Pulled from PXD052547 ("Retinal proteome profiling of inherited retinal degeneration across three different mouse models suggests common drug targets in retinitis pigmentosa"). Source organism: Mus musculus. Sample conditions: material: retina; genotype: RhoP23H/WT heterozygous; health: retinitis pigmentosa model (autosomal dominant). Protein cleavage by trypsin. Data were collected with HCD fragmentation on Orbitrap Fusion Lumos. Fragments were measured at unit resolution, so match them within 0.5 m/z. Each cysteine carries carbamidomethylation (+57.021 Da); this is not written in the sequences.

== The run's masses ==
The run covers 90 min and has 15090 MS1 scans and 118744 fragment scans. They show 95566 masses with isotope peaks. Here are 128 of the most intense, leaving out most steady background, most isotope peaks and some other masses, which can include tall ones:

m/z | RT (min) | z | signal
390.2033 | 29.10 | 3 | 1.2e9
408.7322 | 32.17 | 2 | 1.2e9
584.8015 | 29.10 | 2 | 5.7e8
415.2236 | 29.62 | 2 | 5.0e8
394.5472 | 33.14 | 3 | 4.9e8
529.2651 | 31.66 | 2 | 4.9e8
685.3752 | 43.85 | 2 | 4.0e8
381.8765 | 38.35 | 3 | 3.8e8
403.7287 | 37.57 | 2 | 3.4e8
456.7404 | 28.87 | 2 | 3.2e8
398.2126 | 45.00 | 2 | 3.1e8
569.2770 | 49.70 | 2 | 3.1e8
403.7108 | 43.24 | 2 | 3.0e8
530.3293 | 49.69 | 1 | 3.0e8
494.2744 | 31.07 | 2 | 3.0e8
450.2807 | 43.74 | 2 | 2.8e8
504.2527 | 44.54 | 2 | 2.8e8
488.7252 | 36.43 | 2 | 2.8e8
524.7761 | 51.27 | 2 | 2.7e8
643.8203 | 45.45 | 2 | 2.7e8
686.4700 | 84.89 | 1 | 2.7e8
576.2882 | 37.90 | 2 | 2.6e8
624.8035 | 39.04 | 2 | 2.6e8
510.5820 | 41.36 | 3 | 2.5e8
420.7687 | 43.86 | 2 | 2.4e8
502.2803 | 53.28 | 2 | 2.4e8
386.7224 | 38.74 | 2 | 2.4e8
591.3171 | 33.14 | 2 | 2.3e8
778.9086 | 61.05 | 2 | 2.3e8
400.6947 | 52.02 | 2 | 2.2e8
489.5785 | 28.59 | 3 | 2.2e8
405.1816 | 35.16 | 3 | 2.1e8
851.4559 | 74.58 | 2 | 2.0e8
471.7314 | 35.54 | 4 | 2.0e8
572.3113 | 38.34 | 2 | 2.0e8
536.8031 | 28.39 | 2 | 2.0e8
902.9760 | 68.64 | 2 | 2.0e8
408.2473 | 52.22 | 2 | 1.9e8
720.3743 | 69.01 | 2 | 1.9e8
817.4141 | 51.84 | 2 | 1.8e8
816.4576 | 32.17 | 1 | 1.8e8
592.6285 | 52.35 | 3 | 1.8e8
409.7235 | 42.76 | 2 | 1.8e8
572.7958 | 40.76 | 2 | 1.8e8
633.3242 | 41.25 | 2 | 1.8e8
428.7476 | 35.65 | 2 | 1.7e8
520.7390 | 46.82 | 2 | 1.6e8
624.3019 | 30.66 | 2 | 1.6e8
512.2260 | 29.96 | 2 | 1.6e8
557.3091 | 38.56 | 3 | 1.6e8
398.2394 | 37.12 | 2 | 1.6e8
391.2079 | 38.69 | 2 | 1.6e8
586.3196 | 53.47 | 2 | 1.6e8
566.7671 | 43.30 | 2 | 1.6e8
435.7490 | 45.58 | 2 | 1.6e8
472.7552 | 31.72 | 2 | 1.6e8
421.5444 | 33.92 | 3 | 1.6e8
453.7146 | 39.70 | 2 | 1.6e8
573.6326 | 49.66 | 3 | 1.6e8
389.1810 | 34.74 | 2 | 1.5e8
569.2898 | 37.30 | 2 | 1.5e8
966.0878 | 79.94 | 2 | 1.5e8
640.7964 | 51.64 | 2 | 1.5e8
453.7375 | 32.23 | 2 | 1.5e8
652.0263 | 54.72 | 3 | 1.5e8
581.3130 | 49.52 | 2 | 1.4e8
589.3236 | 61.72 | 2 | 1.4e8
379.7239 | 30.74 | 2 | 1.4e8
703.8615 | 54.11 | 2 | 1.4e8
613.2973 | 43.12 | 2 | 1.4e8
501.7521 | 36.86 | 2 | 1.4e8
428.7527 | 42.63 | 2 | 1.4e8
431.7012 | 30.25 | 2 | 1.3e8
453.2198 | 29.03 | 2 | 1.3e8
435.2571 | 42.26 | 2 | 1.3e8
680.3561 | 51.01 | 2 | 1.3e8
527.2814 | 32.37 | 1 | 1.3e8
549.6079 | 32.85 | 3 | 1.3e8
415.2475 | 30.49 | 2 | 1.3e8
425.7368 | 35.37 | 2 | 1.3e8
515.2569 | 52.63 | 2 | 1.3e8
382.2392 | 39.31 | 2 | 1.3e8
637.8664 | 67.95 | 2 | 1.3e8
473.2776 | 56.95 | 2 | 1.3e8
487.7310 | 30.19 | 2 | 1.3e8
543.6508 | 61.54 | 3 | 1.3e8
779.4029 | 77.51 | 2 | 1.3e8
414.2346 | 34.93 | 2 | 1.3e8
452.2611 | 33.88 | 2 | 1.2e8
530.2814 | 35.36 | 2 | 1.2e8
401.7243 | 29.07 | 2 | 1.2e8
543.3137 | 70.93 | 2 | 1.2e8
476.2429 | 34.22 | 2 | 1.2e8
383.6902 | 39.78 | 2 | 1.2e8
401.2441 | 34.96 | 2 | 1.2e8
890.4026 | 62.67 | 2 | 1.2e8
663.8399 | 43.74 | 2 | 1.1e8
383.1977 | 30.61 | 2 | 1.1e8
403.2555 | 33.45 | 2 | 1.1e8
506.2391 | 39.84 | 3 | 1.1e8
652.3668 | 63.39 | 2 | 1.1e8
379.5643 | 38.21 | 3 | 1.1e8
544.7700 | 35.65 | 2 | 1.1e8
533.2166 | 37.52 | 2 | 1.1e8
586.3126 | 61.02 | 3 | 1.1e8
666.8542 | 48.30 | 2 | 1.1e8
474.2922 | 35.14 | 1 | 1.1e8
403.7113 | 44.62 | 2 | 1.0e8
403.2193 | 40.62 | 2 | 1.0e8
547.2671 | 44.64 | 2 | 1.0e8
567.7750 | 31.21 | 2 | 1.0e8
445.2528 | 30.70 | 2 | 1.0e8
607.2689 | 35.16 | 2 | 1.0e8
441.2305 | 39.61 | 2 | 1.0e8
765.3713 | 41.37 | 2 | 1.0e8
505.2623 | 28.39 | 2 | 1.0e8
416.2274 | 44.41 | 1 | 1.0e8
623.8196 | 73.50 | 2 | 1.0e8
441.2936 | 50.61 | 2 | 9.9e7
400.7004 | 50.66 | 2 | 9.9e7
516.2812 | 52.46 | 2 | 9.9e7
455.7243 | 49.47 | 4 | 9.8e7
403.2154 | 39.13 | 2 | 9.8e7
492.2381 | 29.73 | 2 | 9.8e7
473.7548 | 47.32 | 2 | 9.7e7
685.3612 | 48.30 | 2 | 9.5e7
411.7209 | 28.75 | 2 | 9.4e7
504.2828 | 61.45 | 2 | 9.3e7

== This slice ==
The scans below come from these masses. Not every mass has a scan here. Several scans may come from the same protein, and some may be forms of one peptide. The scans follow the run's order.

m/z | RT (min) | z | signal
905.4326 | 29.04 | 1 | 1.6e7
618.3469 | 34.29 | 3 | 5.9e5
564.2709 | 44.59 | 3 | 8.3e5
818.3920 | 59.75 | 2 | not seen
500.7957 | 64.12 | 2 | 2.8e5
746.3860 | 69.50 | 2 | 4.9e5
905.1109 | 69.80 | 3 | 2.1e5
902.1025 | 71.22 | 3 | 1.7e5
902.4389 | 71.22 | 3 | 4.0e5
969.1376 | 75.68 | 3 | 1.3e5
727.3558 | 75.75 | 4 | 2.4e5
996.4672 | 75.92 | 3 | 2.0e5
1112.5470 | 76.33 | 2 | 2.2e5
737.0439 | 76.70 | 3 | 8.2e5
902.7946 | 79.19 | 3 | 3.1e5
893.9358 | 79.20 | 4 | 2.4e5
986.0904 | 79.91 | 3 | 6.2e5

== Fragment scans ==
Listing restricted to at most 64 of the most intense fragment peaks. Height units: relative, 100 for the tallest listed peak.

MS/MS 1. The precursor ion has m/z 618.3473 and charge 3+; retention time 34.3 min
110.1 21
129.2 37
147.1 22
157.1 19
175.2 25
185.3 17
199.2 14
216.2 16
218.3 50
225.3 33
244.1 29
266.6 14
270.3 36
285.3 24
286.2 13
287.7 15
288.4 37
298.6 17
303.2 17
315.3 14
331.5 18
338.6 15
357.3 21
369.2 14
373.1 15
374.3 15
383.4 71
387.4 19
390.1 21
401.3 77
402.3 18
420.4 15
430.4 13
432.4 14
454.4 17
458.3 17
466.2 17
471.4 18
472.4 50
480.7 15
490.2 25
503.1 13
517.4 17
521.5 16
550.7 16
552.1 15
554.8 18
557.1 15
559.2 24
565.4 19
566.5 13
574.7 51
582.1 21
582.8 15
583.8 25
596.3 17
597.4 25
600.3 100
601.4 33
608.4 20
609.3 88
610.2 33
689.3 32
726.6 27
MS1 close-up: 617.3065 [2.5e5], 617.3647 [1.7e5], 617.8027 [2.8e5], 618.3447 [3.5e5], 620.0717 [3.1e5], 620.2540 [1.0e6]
Peak identities: 726.6 = b15²⁺ | 175.2 = y1 | 110.1 = H immonium | 565.4 = b11²⁺ | 157.1 = y1-H2O | 458.3 = b9²⁺ | 596.3 = y6 | 216.2 = b2 | 315.3 = b3
Rank 1: KSVTGQ(+0.98)TVLITGAGHGIGR 0.30; alternatively KSVTGQTVLITGAGHGIGR as its M+1 isotope 0.15
The extra dalton could be deamidation or an isotope peak.
Protein: 17-beta-hydroxysteroid dehydrogenase 13 (Hsd17b13, Q8VCR2), if the peptide is right

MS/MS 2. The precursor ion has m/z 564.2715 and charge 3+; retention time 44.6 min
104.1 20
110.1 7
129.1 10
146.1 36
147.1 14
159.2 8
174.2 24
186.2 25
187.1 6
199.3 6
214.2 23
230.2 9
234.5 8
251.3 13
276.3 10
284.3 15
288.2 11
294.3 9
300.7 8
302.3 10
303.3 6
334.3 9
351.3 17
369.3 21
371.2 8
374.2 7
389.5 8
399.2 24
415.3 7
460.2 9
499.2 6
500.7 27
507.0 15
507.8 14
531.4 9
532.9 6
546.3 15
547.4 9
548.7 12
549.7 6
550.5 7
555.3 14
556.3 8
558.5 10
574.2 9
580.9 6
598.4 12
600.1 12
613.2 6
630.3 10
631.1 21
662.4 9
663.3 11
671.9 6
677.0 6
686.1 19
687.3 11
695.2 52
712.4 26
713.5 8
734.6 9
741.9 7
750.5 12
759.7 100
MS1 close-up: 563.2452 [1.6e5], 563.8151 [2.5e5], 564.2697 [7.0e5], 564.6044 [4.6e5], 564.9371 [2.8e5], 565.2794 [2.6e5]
Peak identities: 759.7 = y14²⁺ | 104.1 = M immonium | 630.3 = y5 | 558.5 = parent-H2O³⁺ | 230.2 = b3 | 371.2 = y3-H2O | 613.2 = b7
Rank 1: GDGAALQEMTSQINQK 0.90
Protein: Pre-rRNA-processing protein TSR2 homolog (Tsr2, Q8C8T8)

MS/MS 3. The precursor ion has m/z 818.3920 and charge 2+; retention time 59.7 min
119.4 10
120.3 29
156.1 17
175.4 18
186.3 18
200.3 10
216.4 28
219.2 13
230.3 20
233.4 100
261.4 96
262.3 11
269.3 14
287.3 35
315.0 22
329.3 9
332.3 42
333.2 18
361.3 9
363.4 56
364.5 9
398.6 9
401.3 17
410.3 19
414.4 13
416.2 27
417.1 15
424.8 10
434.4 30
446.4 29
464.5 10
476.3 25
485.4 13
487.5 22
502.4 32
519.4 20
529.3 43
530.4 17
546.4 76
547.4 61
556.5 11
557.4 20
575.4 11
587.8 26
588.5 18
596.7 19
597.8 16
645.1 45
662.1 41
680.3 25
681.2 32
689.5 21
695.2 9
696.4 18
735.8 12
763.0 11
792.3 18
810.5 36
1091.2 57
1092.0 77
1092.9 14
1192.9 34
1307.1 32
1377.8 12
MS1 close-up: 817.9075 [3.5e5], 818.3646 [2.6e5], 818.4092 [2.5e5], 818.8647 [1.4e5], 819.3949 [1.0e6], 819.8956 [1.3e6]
Peak identities: nothing assigned
Rank 1: no peptide assigned

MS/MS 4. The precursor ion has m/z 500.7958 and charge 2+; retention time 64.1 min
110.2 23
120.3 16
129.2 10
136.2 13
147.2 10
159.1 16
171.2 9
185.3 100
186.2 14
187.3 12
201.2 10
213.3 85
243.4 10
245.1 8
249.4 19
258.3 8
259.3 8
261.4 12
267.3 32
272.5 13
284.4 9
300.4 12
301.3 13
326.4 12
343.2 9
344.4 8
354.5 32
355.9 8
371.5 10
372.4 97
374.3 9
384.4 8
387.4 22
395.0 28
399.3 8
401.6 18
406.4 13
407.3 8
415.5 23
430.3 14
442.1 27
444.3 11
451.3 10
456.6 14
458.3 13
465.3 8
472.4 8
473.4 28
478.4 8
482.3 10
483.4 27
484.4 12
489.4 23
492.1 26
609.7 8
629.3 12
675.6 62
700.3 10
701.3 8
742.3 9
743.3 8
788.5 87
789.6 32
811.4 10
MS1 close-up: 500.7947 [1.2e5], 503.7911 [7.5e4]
Peak identities: 185.3 = a2 | 788.5 = y6 | 213.3 = b2 | 675.6 = y5 | 789.6 = y6+i | 395.0 = y6²⁺ | 492.1 = parent-H2O²⁺ | 489.4 = y4 | 159.1 = W immonium | 326.4 = b3 | 261.4 = y2 | 147.2 = y1 | 243.4 = y2-H2O | 129.2 = y1-H2O | 374.3 = y3 | 472.4 = y4-NH3 | 245.1 = y4²⁺
Rank 1: LVLWDINK 0.99
Protein: 17-beta-hydroxysteroid dehydrogenase 13 (Hsd17b13, Q8VCR2) (or a close relative)

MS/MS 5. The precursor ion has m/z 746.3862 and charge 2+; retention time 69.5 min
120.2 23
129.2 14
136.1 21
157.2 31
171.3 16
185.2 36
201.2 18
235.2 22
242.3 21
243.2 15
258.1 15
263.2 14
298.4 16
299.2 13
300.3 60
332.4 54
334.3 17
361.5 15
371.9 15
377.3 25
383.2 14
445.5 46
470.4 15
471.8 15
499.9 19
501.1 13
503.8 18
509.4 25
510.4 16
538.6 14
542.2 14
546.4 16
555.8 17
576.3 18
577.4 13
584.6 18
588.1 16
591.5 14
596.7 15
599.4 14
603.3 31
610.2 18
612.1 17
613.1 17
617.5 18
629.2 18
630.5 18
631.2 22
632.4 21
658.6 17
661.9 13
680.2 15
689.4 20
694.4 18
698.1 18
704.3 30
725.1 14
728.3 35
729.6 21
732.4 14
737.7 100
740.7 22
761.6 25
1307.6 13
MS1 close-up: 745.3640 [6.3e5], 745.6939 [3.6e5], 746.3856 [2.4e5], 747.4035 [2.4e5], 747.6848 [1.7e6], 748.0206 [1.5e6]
Peak identities: 737.7 = parent-H2O²⁺ | 300.3 = b3 | 332.4 = y3 | 445.5 = y4 | 185.2 = b2 | 157.2 = a2 | 704.3 = y6 | 120.2 = F immonium | 576.3 = y5 | 129.2 = y1-H2O | 1307.6 = y12
Rank 1: ALDFGNGLQMLGQK 0.99
Protein: Fatty acid CoA ligase Acsl3 (Acsl3, Q9CZW4)

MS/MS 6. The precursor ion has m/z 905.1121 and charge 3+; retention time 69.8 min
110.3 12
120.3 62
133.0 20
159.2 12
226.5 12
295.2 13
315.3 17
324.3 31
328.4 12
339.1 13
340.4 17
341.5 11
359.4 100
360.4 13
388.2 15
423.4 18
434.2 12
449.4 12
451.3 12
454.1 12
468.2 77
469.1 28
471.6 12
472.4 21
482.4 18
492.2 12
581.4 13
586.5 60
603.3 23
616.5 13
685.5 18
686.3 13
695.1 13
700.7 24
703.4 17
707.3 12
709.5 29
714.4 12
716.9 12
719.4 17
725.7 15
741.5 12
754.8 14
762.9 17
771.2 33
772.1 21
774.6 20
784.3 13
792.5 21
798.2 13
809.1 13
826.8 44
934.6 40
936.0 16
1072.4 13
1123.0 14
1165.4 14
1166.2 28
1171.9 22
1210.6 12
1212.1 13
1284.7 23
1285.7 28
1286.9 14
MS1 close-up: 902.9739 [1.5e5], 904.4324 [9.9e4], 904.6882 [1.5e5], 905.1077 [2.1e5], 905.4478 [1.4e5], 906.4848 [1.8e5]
Peak identities: nothing assigned
Rank 1: unidentified

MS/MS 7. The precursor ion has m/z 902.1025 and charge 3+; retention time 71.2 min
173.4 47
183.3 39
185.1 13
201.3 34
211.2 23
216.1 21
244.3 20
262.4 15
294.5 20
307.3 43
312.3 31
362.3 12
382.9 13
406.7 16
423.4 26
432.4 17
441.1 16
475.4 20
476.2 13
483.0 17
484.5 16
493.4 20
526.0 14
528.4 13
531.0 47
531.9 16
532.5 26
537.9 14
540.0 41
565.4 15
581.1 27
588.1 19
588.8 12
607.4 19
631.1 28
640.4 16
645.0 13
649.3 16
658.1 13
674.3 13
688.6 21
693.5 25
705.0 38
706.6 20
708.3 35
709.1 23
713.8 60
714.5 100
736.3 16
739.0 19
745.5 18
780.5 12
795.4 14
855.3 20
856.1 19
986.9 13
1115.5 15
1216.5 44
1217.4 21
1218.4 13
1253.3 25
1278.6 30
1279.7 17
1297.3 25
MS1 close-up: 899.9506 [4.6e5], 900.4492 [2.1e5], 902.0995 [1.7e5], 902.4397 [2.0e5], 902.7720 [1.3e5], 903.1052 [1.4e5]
Peak identities: 713.8 = y12²⁺ | 1216.5 = y10 | 307.3 = y2 | 705.0 = y12-H2O²⁺ | 708.3 = y6 | 201.3 = b2 | 1278.6 = b12 | 532.5 = b10²⁺ | 688.6 = b13²⁺ | 1217.4 = y10+i | 493.4 = y4 | 855.3 = y7 | 607.4 = y5 | 483.0 = b9²⁺ | 1115.5 = y9 | 795.4 = b15²⁺ | 780.5 = b7
Rank 1: ISPEDTHLAVSQPLTEMFTNSVCK 0.99
Protein: Small glutamine-rich tetratricopeptide repeat-containing protein beta (Sgtb, Q8VD33)

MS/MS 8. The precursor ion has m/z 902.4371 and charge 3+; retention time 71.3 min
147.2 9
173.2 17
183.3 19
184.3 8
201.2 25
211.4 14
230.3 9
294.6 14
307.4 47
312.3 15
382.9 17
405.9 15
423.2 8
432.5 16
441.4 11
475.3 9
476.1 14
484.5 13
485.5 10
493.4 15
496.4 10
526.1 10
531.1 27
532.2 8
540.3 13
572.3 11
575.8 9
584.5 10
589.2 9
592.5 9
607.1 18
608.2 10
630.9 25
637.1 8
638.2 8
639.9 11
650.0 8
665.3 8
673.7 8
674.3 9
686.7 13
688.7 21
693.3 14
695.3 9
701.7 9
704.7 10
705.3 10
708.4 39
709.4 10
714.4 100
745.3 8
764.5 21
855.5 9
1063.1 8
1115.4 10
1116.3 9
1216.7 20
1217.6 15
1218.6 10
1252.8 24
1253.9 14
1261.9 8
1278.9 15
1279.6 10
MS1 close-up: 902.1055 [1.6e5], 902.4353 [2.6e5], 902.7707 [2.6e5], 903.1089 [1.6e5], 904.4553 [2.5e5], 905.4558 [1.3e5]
Peak identities: 307.4 = y2 | 708.4 = y6 | 201.2 = b2 | 630.9 = b12-H2O²⁺ | 1252.8 = y22²⁺ | 688.7 = b13²⁺ | 1216.7 = y10 | 183.3 = b2-H2O | 173.2 = a2 | 493.4 = y4 | 1278.9 = b12 | 1217.6 = y10+i | 639.9 = b12²⁺ | 709.4 = y6+i | 475.3 = y4-H2O | 575.8 = b11²⁺ | 855.5 = y7 | 147.2 = y1 | 745.3 = b14²⁺
Rank 1: ISPEDTHLAVSQPLTEMFTNSVCK as its M+1 isotope 0.70; alternatively ISPEDTHLAVSQ(+0.98)PLTEMFTNSVCK 0.10
Protein: Small glutamine-rich tetratricopeptide repeat-containing protein beta (Sgtb, Q8VD33), if the peptide is right

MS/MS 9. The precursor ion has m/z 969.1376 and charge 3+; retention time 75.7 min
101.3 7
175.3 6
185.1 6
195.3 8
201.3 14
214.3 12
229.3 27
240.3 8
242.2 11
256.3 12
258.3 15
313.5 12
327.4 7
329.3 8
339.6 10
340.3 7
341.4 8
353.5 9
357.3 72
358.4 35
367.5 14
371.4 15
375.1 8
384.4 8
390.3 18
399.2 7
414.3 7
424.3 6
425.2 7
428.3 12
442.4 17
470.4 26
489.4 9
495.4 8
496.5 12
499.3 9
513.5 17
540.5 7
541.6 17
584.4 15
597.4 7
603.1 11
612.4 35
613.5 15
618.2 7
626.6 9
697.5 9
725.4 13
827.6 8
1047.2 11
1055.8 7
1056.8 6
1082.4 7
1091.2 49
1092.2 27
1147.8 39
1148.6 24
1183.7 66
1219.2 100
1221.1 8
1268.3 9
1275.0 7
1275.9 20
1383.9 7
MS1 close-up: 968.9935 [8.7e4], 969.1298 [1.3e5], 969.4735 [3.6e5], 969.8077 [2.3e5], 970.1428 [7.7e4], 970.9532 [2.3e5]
Peak identities: 357.3 = b3 | 1091.2 = y18²⁺ | 1147.8 = y19²⁺ | 612.4 = b6 | 229.3 = b2 | 470.4 = b4 | 390.3 = y3 | 613.5 = b6+i | 258.3 = y2-H2O | 201.3 = a2 | 489.4 = y4 | 827.6 = y7 | 329.3 = a3 | 340.3 = b3-NH3 | 1055.8 = y17²⁺ | 414.3 = y7²⁺ | 175.3 = y1
Rank 1: VEQIAAIAQELNELDYYDSHNVNTR 0.99
Protein: Alpha-actinin-4 (Actn4, P57780)

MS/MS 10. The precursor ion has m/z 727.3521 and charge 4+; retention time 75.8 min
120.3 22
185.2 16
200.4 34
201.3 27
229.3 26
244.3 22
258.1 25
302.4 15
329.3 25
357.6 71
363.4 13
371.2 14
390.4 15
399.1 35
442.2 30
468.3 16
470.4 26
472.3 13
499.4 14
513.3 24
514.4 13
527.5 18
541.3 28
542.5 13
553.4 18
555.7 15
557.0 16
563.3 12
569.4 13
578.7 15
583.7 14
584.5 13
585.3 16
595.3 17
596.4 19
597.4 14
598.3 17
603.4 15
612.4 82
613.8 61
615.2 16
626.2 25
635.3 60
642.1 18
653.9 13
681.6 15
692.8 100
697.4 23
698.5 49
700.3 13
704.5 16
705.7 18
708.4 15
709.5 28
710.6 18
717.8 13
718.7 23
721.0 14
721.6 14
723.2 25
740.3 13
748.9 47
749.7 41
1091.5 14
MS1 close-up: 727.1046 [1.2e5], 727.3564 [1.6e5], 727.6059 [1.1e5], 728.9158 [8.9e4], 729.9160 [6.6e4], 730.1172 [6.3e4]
Peak identities: 612.4 = b6 | 357.6 = b3 | 635.3 = y10²⁺ | 399.1 = b8²⁺ | 541.3 = b5 | 470.4 = b4 | 229.3 = b2 | 723.2 = parent-H2O⁴⁺ | 329.3 = a3 | 705.7 = b13²⁺ | 390.4 = y3 | 1091.5 = y18²⁺ | 542.5 = b5+i | 472.3 = y4-NH3 or y8²⁺
Rank 1: VEQIAAIAQELNELDYYDSHN(+0.98)VNTR 0.30; alternatively VEQIAAIAQELN(+0.98)ELDYYDSHNVNTR 0.15; alternatively VEQIAAIAQ(+0.98)ELNELDYYDSHNVNTR 0.10
Same sequence; the site is what is uncertain.
Protein: Alpha-actinin-4 (Actn4, P57780), if the peptide is right

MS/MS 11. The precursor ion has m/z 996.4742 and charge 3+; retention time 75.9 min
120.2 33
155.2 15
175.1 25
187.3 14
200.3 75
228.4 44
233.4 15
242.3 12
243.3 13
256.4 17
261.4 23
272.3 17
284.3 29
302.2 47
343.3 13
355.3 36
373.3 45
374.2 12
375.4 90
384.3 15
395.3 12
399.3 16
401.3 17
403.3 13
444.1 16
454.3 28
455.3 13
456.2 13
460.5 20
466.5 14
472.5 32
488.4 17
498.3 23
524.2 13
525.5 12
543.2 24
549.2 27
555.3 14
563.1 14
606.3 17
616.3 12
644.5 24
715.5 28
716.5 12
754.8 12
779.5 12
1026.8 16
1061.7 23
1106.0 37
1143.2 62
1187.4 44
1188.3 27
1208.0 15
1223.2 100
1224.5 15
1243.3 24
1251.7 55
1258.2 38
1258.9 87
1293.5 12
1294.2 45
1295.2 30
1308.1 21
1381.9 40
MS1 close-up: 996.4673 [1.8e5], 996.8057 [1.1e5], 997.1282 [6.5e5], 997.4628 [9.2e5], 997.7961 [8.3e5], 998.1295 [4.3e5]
Peak identities: 1223.2 = y22²⁺ | 1258.9 = y23²⁺ | 1143.2 = y21²⁺ | 302.2 = b3 | 1294.2 = y24²⁺ | 472.5 = b5 | 454.3 = b5-H2O | 715.5 = y7 | 175.1 = y1 | 644.5 = y6 | 543.2 = b6 | 1061.7 = y20²⁺ | 272.3 = b6²⁺ or y2-H2O | 401.3 = b4 | 1208.0 = b23²⁺ | 187.3 = b2 | 403.3 = y3 | 779.5 = b15²⁺ | 1293.5 = b25²⁺ | 716.5 = y7+i
Rank 1: EGDVAACYAN(+0.98)PSLAHEELGWTAALGLDR 0.55; alternatively EGDVAACYANPSLAHEELGWTAALGLDR as its M+1 isotope 0.20
The extra dalton could be deamidation or an isotope peak.
Protein: UDP-glucose 4-epimerase (Gale, Q8R059), if the peptide is right

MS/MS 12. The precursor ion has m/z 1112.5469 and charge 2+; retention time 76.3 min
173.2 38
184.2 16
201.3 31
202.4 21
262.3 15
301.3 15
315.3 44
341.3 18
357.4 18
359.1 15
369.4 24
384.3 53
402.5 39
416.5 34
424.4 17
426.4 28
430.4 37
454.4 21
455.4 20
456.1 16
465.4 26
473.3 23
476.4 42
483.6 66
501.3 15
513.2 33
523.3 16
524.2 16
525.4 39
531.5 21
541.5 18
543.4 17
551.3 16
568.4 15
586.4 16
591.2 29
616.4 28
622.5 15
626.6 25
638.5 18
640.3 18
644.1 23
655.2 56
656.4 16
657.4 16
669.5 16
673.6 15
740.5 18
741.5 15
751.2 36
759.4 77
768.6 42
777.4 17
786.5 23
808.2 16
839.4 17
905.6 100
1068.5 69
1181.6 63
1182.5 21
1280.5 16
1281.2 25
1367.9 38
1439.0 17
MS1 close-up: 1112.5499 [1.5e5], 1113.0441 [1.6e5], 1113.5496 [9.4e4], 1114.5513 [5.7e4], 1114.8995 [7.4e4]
Peak identities: 905.6 = y8 | 1068.5 = y9 | 1181.6 = y10 | 655.2 = b7-H2O | 384.3 = b4-H2O | 315.3 = b3 | 476.4 = y4 | 768.6 = b8-H2O | 402.5 = b4 | 173.2 = a2 | 1367.9 = y12 | 751.2 = y6 | 201.3 = b2 | 591.2 = y5 or y10²⁺ | 616.4 = b6 | 786.5 = b8 | 473.3 = a5 | 1182.5 = y10+i | 357.4 = y3-H2O | 839.4 = b9-H2O | 1439.0 = y13 | 808.2 = y7 | 1280.5 = y11 | 673.6 = b7 | 501.3 = b5 | 262.3 = y2
Rank 1: SINSVDGLASVLYPGCDTLDK 0.99
Protein: Fatty acid CoA ligase Acsl3 (Acsl3, Q9CZW4)

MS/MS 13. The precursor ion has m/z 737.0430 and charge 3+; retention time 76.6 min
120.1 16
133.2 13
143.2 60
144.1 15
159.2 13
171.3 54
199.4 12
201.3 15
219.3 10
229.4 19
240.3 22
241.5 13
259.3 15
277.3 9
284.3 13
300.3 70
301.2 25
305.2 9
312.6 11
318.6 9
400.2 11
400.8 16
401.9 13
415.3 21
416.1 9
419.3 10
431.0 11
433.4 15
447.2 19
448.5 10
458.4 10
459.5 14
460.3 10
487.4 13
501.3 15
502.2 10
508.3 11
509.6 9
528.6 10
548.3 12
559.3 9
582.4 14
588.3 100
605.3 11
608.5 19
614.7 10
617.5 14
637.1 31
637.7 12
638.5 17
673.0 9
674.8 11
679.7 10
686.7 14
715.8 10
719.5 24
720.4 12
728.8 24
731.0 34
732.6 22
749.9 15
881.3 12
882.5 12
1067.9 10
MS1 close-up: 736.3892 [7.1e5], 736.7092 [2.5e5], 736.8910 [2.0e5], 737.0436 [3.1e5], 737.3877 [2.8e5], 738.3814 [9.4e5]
Peak identities: nothing assigned
Rank 1: no confident match

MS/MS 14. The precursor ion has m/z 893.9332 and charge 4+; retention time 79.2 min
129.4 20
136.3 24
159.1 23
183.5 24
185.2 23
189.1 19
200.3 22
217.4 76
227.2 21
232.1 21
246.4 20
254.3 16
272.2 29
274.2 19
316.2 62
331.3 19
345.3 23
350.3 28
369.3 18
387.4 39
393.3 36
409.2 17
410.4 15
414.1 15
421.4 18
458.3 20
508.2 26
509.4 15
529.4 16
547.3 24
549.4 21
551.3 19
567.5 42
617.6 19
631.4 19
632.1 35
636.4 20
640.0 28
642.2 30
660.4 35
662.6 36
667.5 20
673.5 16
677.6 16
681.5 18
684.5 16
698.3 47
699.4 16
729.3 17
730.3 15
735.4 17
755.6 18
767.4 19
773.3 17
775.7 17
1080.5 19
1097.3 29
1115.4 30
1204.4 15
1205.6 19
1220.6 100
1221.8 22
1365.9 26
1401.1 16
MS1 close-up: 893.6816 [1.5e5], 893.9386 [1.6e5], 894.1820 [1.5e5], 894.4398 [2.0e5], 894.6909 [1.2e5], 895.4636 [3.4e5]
Peak identities: 1220.6 = y21²⁺ | 217.4 = b2 | 316.2 = b3 | 698.3 = y6 | 567.5 = y5 | 387.4 = b4 | 660.4 = b6 | 272.2 = y2 | 640.0 = y16³⁺ | 136.3 = Y immonium | 547.3 = b5 | 159.1 = W immonium | 549.4 = y5-H2O | 189.1 = a2 | 369.3 = b4-H2O | 773.3 = b7 | 409.2 = y3 | 254.3 = y2-H2O | 1401.1 = y25²⁺ | 677.6 = y17³⁺ | 699.4 = y6+i | 529.4 = b5-H2O
Rank 1: SEVACLLASSDPLAQ(+0.98)ISEDKPYAELWMGTHPR 0.75; alternatively SEVACLLASSDPLAQISEDKPYAELWMGTHPR as its M+1 isotope 0.15
The extra dalton could be deamidation or an isotope peak.
Protein: Mannose-6-phosphate isomerase (Mpi, Q924M7)

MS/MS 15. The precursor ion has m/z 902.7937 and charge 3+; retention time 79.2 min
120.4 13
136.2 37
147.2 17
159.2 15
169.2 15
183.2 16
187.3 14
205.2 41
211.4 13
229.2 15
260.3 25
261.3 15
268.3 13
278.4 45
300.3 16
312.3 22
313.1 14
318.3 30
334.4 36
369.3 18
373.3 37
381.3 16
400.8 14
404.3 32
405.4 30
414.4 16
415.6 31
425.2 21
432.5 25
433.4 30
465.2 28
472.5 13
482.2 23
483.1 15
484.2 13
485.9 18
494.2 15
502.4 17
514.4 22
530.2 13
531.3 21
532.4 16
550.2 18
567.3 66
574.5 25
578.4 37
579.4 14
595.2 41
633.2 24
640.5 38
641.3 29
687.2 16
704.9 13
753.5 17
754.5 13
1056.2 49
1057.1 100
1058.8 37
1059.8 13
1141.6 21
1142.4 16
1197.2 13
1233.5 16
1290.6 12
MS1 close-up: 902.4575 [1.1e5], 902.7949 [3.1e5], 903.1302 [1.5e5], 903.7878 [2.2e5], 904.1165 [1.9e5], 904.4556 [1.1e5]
Peak identities: 567.3 = y10²⁺ or a5 | 1056.2 = y18²⁺ | 278.4 = b2 | 595.2 = b5 | 640.5 = y6 | 136.2 = Y immonium | 373.3 = y3 | 578.4 = b5-NH3 | 260.3 = y2 | 482.2 = b4 | 1141.6 = y20²⁺ | 425.2 = b3 | 502.4 = y9²⁺ | 753.5 = y7 | 147.2 = y1 | 187.3 = y3²⁺ | 579.4 = b5-NH3+i | 472.5 = y4
Rank 1: YNM(+15.99)GLPVDFDQYNELHLPAVILK as its M+1 isotope 0.80
Protein: Rho GTPase-activating protein 1 (Arhgap1, Q5FWK3), if the peptide is right

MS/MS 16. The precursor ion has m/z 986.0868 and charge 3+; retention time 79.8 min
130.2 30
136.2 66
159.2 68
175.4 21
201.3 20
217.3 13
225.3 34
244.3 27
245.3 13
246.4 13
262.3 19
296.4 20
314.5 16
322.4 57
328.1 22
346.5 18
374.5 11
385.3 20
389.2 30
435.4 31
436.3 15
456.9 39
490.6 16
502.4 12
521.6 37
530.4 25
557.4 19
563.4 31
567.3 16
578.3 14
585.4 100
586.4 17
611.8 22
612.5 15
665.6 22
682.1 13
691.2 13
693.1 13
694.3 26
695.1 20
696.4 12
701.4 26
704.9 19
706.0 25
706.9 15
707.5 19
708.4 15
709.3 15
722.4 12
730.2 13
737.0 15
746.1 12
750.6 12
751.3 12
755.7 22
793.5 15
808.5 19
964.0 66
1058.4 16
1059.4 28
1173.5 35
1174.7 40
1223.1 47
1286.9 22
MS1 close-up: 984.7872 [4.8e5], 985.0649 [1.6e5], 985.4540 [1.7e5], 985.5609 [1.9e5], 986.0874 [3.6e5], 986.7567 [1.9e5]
Peak identities: 585.4 = b5 | 159.2 = W immonium | 136.2 = Y immonium | 322.4 = y2 | 1173.5 = y9 | 225.3 = b2 | 563.4 = y4 | 435.4 = y3 | 1059.4 = b9 | 694.3 = y5 | 755.7 = b12²⁺ | 611.8 = b10²⁺ | 175.4 = y1 | 385.3 = b3 | 704.9 = b11²⁺ | 808.5 = y6 | 586.4 = b5+i | 567.3 = b5-H2O | 1058.4 = y8
Rank 1: SHCAEPFTEYWTCLDYSNMQLFR as its M+1 isotope 0.80
Protein: NADH dehydrogenase [ubiquinone] 1 alpha subcomplex subunit 8 (Ndufa8, Q9DCJ5), if the peptide is right

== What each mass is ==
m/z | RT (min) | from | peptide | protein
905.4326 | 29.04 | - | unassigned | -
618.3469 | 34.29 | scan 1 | KSVTGQ(+0.98)TVLITGAGHGIGR (only a guess) | Hsd17b13, if the peptide is right
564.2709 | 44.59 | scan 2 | GDGAALQEMTSQINQK | Tsr2
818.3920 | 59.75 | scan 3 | unassigned | -
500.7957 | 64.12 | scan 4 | LVLWDINK | Hsd17b13 (or a close relative)
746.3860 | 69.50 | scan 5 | ALDFGNGLQMLGQK | Acsl3
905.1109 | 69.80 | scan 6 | unassigned | -
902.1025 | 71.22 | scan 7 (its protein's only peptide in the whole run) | ISPEDTHLAVSQPLTEMFTNSVCK | Sgtb (rests on one peptide)
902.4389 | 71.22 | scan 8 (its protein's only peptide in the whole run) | ISPEDTHLAVSQPLTEMFTNSVCK as its M+1 isotope (uncertain) | Sgtb, if the peptide is right (rests on one peptide)
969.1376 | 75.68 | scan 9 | VEQIAAIAQELNELDYYDSHNVNTR | Actn4
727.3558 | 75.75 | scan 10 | VEQIAAIAQELNELDYYDSHN(+0.98)VNTR (only a guess) | Actn4, if the peptide is right
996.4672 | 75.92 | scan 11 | EGDVAACYAN(+0.98)PSLAHEELGWTAALGLDR (uncertain) | Gale, if the peptide is right
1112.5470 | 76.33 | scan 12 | SINSVDGLASVLYPGCDTLDK | Acsl3
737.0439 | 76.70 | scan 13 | unassigned | -
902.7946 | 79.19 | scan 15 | YNM(+15.99)GLPVDFDQYNELHLPAVILK as its M+1 isotope (uncertain) | Arhgap1, if the peptide is right
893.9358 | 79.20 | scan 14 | SEVACLLASSDPLAQ(+0.98)ISEDKPYAELWMGTHPR (uncertain) | Mpi
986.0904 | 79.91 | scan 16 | SHCAEPFTEYWTCLDYSNMQLFR as its M+1 isotope (uncertain) | Ndufa8, if the peptide is right

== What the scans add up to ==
- Scans 5 and 12: 2 peptides of Fatty acid CoA ligase Acsl3 (Acsl3, Q9CZW4). These scans cover residues 70-90 and 144-157 of its 720 residues.